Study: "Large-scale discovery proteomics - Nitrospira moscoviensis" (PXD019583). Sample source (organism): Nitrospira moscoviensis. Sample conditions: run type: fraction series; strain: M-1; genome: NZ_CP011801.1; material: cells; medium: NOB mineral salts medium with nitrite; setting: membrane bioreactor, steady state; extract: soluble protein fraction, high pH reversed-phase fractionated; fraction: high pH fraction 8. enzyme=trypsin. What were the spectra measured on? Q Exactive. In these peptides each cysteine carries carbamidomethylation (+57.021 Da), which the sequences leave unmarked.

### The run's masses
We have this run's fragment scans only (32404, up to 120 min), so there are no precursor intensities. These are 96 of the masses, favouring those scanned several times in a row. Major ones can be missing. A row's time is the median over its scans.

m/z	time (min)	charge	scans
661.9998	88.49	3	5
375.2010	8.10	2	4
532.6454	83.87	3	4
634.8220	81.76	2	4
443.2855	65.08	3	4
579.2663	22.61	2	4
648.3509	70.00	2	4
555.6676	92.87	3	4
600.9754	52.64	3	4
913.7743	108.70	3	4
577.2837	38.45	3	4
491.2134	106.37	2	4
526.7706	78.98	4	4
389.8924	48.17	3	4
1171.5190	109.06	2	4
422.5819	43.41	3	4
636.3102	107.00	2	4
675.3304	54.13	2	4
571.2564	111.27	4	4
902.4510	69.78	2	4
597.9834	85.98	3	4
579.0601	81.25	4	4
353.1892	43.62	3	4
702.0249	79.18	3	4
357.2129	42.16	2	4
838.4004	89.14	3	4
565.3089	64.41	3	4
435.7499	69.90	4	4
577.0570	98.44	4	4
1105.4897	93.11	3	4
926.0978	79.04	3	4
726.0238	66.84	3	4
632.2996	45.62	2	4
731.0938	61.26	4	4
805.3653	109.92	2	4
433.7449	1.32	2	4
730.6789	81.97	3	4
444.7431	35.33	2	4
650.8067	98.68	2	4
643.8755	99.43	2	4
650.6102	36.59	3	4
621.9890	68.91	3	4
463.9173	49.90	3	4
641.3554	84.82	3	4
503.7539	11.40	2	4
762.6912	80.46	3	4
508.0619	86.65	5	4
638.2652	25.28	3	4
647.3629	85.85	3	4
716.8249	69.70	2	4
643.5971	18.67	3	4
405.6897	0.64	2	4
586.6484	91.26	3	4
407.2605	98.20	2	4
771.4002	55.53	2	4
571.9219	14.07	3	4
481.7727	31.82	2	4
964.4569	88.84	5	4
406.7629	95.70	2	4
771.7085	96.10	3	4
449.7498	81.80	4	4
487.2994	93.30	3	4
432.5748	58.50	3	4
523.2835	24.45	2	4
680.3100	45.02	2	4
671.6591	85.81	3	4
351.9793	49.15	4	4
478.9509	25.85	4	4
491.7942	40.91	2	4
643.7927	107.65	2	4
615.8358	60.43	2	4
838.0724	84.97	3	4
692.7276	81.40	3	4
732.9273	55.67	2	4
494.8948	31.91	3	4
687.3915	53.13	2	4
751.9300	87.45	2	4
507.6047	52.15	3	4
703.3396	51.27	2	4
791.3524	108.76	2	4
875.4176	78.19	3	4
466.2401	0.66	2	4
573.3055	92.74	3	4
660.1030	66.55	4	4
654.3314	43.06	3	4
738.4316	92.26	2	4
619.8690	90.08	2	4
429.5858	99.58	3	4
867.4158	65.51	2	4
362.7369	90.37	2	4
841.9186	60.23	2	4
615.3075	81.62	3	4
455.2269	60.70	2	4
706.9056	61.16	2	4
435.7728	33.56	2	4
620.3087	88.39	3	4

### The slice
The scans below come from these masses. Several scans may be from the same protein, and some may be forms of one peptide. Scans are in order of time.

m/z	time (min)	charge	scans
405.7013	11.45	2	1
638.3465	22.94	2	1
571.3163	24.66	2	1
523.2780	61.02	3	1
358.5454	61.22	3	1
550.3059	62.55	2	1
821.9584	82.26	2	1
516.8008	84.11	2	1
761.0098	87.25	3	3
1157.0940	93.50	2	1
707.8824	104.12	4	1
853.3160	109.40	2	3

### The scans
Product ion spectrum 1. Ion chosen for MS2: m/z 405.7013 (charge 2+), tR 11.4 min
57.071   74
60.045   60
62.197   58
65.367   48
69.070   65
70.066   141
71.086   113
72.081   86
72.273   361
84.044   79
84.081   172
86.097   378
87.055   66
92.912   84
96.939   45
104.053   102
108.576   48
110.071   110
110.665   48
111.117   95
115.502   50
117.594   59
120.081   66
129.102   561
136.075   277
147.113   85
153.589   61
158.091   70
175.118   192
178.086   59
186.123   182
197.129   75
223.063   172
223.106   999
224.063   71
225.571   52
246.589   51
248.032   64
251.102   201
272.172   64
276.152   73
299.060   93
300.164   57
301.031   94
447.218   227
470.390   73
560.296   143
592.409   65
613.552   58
Sequences that fit:
1. SYLGGGKE (0.85)
Marked peaks:
60.05 → a1
84.04 → imm(E-H2O)
84.08 → imm(K-NH3)
86.10 → imm(L/I)
136.08 → imm(Y)
223.11 → a2
251.10 → b2
276.15 → y2
300.16 → internal GGGK
447.22 → y5
560.30 → y6

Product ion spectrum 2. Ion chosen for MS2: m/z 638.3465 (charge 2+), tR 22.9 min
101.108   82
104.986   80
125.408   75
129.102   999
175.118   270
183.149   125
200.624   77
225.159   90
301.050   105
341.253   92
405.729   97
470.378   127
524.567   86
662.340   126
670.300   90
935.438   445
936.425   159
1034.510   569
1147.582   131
Sequences that fit:
1. KLVGSESTALDR (0.90)
Marked peaks:
101.11 → a1
175.12 → y1
225.16 → b2-NH3
341.25 → b3
662.34 → y6
935.44 → y9
1034.51 → y10
1147.58 → y11

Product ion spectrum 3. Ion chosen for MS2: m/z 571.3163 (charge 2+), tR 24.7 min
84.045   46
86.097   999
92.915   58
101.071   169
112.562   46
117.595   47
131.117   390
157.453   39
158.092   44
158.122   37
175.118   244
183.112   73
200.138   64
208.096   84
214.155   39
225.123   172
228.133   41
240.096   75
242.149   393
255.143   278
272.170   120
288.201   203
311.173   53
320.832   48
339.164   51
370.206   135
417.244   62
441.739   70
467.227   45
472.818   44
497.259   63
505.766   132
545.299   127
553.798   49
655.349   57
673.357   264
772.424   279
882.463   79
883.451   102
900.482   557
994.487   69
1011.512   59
Sequences that fit:
1. LQQVQQEIR (0.99)
Marked peaks:
84.05 → imm(E-H2O)
86.10 → imm(L/I)
101.07 → imm(Q)
158.09 → y1-NH3
175.12 → y1
200.14 → internal QV-CO
214.16 → a2
225.12 → b2-NH3
228.13 → internal QV
242.15 → b2
288.20 → y2
370.21 → b3
417.24 → y3
441.74 → y7-H2O(2+)
505.77 → y8-H2O(2+)
545.30 → y4
655.35 → y5-H2O
673.36 → y5
772.42 → y6
883.45 → y7-NH3
900.48 → y7
1011.51 → y8-NH3

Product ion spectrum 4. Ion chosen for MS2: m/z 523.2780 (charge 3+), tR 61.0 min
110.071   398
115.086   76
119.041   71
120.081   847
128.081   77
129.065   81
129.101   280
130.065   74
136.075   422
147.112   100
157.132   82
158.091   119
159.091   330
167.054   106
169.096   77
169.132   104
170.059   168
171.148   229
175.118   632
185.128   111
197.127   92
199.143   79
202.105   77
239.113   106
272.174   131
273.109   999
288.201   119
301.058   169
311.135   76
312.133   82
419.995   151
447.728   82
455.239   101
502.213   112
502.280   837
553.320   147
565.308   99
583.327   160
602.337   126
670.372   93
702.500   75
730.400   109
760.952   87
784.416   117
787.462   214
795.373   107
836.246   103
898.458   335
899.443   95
Sequences that fit:
1. VVGLHFMNPAPVMR (0.90)
Marked peaks:
110.07 → imm(H)
120.08 → imm(F)
158.09 → y1-NH3
171.15 → a2
175.12 → y1
199.14 → b2
455.24 → internal GLHF
502.28 → y4
670.37 → y6
784.42 → b7
898.46 → b8

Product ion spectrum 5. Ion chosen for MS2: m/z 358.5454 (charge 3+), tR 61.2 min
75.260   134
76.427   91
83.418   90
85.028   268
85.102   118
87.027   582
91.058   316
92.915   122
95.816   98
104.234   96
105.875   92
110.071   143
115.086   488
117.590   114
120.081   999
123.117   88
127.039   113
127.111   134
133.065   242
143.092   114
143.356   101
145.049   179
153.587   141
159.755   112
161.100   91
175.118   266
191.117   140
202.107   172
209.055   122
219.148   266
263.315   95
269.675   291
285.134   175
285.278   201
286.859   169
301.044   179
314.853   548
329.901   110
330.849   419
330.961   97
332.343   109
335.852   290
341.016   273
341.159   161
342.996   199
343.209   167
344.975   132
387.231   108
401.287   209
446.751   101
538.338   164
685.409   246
Sequences that fit:
1. AAFVFHLLR (0.99)
Marked peaks:
110.07 → imm(H)
115.09 → a2
120.08 → imm(F)
175.12 → y1
269.68 → y4(2+)
343.21 → y5(2+)
401.29 → y3
538.34 → y4
685.41 → y5

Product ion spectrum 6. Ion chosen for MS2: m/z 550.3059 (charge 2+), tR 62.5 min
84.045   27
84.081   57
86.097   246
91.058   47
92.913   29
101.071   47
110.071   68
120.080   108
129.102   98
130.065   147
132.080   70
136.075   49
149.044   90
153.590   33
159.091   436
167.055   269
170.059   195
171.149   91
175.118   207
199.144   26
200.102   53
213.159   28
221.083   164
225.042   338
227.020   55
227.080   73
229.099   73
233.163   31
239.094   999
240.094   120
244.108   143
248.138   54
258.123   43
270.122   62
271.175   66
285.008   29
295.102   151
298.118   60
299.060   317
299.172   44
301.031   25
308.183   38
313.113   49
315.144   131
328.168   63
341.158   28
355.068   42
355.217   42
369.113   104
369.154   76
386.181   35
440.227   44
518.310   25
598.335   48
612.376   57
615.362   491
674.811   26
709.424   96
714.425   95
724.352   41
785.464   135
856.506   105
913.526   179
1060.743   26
Sequences that fit:
1. WGAAVPMVIR (0.99)
Marked peaks:
86.10 → imm(L/I)
159.09 → imm(W)
175.12 → y1
200.10 → internal GAA
244.11 → b2
271.18 → y2-NH3
299.17 → internal GAAV
308.18 → y5(2+)
315.14 → b3
328.17 → internal VPM
386.18 → b4
518.31 → y4
598.34 → y5-NH3
615.36 → y5
714.43 → y6
785.46 → y7
856.51 → y8
913.53 → y9

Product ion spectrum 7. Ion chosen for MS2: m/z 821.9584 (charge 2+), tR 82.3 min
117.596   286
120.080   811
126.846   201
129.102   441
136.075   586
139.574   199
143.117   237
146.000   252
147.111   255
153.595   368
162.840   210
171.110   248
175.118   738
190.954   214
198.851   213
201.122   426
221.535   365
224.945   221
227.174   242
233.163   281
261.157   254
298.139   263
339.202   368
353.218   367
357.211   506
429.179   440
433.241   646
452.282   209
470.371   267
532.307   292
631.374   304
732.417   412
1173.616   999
Sequences that fit:
1. LSVGLPTGWTVVTQGK (0.99)
Marked peaks:
129.10 → y1-H2O
147.11 → y1
201.12 → b2
339.20 → b4-H2O
357.21 → b4
433.24 → y4
452.28 → b5-H2O
532.31 → y5
631.37 → y6
732.42 → y7
1173.62 → y11

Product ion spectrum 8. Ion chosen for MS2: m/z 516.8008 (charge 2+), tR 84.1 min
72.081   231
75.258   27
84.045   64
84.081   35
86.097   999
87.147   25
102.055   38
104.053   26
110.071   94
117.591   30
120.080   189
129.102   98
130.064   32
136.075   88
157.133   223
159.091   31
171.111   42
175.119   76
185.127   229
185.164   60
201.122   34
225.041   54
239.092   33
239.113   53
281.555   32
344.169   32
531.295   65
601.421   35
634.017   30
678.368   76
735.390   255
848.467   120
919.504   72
Sequences that fit:
1. LAIGFGLWR (0.99)
Marked peaks:
86.10 → imm(L/I)
120.08 → imm(F)
157.13 → a2
159.09 → imm(W)
171.11 → internal IG
175.12 → y1
185.13 → b2
344.17 → y2-NH3
531.30 → y4
678.37 → y5
735.39 → y6
848.47 → y7
919.50 → y8

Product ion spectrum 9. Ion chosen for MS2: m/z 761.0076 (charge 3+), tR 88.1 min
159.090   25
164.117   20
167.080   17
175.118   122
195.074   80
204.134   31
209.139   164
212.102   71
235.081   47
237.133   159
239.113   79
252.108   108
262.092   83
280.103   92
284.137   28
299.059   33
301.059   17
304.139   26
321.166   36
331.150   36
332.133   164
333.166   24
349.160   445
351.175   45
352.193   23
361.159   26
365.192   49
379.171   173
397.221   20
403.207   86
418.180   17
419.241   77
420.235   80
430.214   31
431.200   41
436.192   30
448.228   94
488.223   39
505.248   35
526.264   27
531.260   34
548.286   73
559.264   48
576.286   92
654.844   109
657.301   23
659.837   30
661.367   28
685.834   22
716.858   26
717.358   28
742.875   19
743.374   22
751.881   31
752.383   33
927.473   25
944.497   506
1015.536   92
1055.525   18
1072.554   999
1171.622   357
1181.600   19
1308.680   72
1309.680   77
Sequences that fit: no peptide assigned

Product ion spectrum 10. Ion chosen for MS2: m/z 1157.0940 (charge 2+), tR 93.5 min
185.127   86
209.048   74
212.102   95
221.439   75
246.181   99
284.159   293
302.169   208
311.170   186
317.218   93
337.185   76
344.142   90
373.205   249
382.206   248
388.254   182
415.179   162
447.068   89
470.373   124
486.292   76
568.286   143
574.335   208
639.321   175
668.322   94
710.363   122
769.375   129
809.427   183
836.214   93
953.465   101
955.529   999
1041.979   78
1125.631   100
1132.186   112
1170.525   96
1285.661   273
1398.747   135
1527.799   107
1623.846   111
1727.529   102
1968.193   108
Sequences that fit:
1. TSLALDDAQICAVPNVAWAAVK (0.99)
Marked peaks:
185.13 → internal LA
212.10 → internal PN
246.18 → y2
284.16 → b3-H2O
302.17 → b3
311.17 → internal VPN
317.22 → y3
344.14 → internal LDD
373.21 → b4
382.21 → internal AVPN
388.25 → y4
415.18 → internal ALDD
486.29 → b5
568.29 → internal PNVAW
574.34 → y5
639.32 → internal PNVAWA
769.38 → b8-H2O
955.53 → y9
1125.63 → y11
1170.53 → b11-H2O
1285.66 → y12
1398.75 → y13

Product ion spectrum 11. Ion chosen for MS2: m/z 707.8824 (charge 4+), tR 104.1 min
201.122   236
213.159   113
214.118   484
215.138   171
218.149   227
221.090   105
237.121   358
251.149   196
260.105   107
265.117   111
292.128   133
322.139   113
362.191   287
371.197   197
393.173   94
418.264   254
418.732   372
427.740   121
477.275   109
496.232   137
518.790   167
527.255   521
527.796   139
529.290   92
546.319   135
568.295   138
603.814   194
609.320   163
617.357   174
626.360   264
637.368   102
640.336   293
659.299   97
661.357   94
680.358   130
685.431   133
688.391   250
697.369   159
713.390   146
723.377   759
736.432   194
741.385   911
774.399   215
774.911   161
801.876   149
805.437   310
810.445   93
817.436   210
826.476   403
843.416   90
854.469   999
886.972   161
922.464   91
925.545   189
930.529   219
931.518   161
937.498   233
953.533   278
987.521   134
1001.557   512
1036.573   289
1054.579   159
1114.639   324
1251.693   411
Sequences that fit:
1. RPGTDITLVTYGAMVHLALEAAQSLAK picked at isotope +2 (0.99)
Marked peaks:
201.12 → y2-NH3
213.16 → internal LV
215.14 → internal IT
218.15 → y2
221.09 → internal YG
237.12 → internal TY-CO
251.15 → internal HL
260.11 → internal GAM
265.12 → internal TY
292.13 → internal YGA
322.14 → internal TYG
362.19 → b7-H2O(2+)
371.20 → b7(2+)
393.17 → internal TYGA
418.26 → y4
418.73 → b8-H2O(2+)
427.74 → b8(2+)
477.28 → b9(2+)
518.79 → b10-H2O(2+)
527.26 → b5
527.80 → b10(2+)
529.29 → y5-NH3
546.32 → y5
609.32 → b11(2+)
617.36 → y6
626.36 → y12(2+)
640.34 → b6
688.39 → y7
713.39 → a7
723.38 → b7-H2O
741.39 → b7
805.44 → y16(2+)
817.44 → y8
826.48 → a8
854.47 → b8
886.97 → y17(2+)
925.55 → a9
930.53 → y9
937.50 → y18(2+)
953.53 → b9
1001.56 → y10
1036.57 → b10-H2O
1054.58 → b10
1114.64 → y11
1251.69 → y12

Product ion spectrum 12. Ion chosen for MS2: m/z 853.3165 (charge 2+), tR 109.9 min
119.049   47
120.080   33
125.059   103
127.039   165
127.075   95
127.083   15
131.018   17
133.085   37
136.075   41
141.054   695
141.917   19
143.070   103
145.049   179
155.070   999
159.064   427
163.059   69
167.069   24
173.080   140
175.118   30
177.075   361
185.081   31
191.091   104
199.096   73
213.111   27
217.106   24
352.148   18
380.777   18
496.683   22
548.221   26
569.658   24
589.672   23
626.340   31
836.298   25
Sequences that fit: unassigned

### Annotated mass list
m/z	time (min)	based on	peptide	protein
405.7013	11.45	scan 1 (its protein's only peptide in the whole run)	SYLGGGKE	Uncharacterized protein (A0A0K2GGD5) (rests on one peptide)
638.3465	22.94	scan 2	KLVGSESTALDR	Uncharacterized protein (A0A0K2GI29)
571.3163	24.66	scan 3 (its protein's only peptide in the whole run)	LQQVQQEIR	Putative DNA mismatch repair protein, MutS family (A0A0K2G9H6) (rests on one peptide)
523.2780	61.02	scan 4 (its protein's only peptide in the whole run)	VVGLHFMNPAPVMR	mmgB (rests on one peptide)
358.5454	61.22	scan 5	AAFVFHLLR	Putative Peptidase M (A0A0K2GIM5)
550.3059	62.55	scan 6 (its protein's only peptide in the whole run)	WGAAVPMVIR	bkdAB (rests on one peptide)
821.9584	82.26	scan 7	LSVGLPTGWTVVTQGK	Putative Peptidase M (A0A0K2GIM5)
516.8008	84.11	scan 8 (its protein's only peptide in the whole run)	LAIGFGLWR	Uncharacterized protein (A0A0K2GDT6) (rests on one peptide)
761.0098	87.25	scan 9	unassigned	-
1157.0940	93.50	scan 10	TSLALDDAQICAVPNVAWAAVK	Uncharacterized protein (A0A0K2GI29)
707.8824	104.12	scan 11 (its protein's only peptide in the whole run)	RPGTDITLVTYGAMVHLALEAAQSLAK picked at isotope +2	bkdAB (rests on one peptide)
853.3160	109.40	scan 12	unassigned	-

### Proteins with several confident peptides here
- Scans 2 and 10: 2 peptides of Uncharacterized protein (NITMOv2_4221, A0A0K2GI29). These scans cover residues 40-61 and 87-98 of its 181 residues.
- Scans 5 and 7: 2 peptides of Putative Peptidase M (NITMOv2_4439, A0A0K2GIM5). These scans cover residues 183-198 and 405-413 of its 733 residues.
- Scans 6 and 11: 2 peptides of 2-oxoisovalerate dehydrogenase, beta subunit (bkdAB, A0A0K2G6B2). These scans cover residues 112-121 and 205-231 of its 331 residues.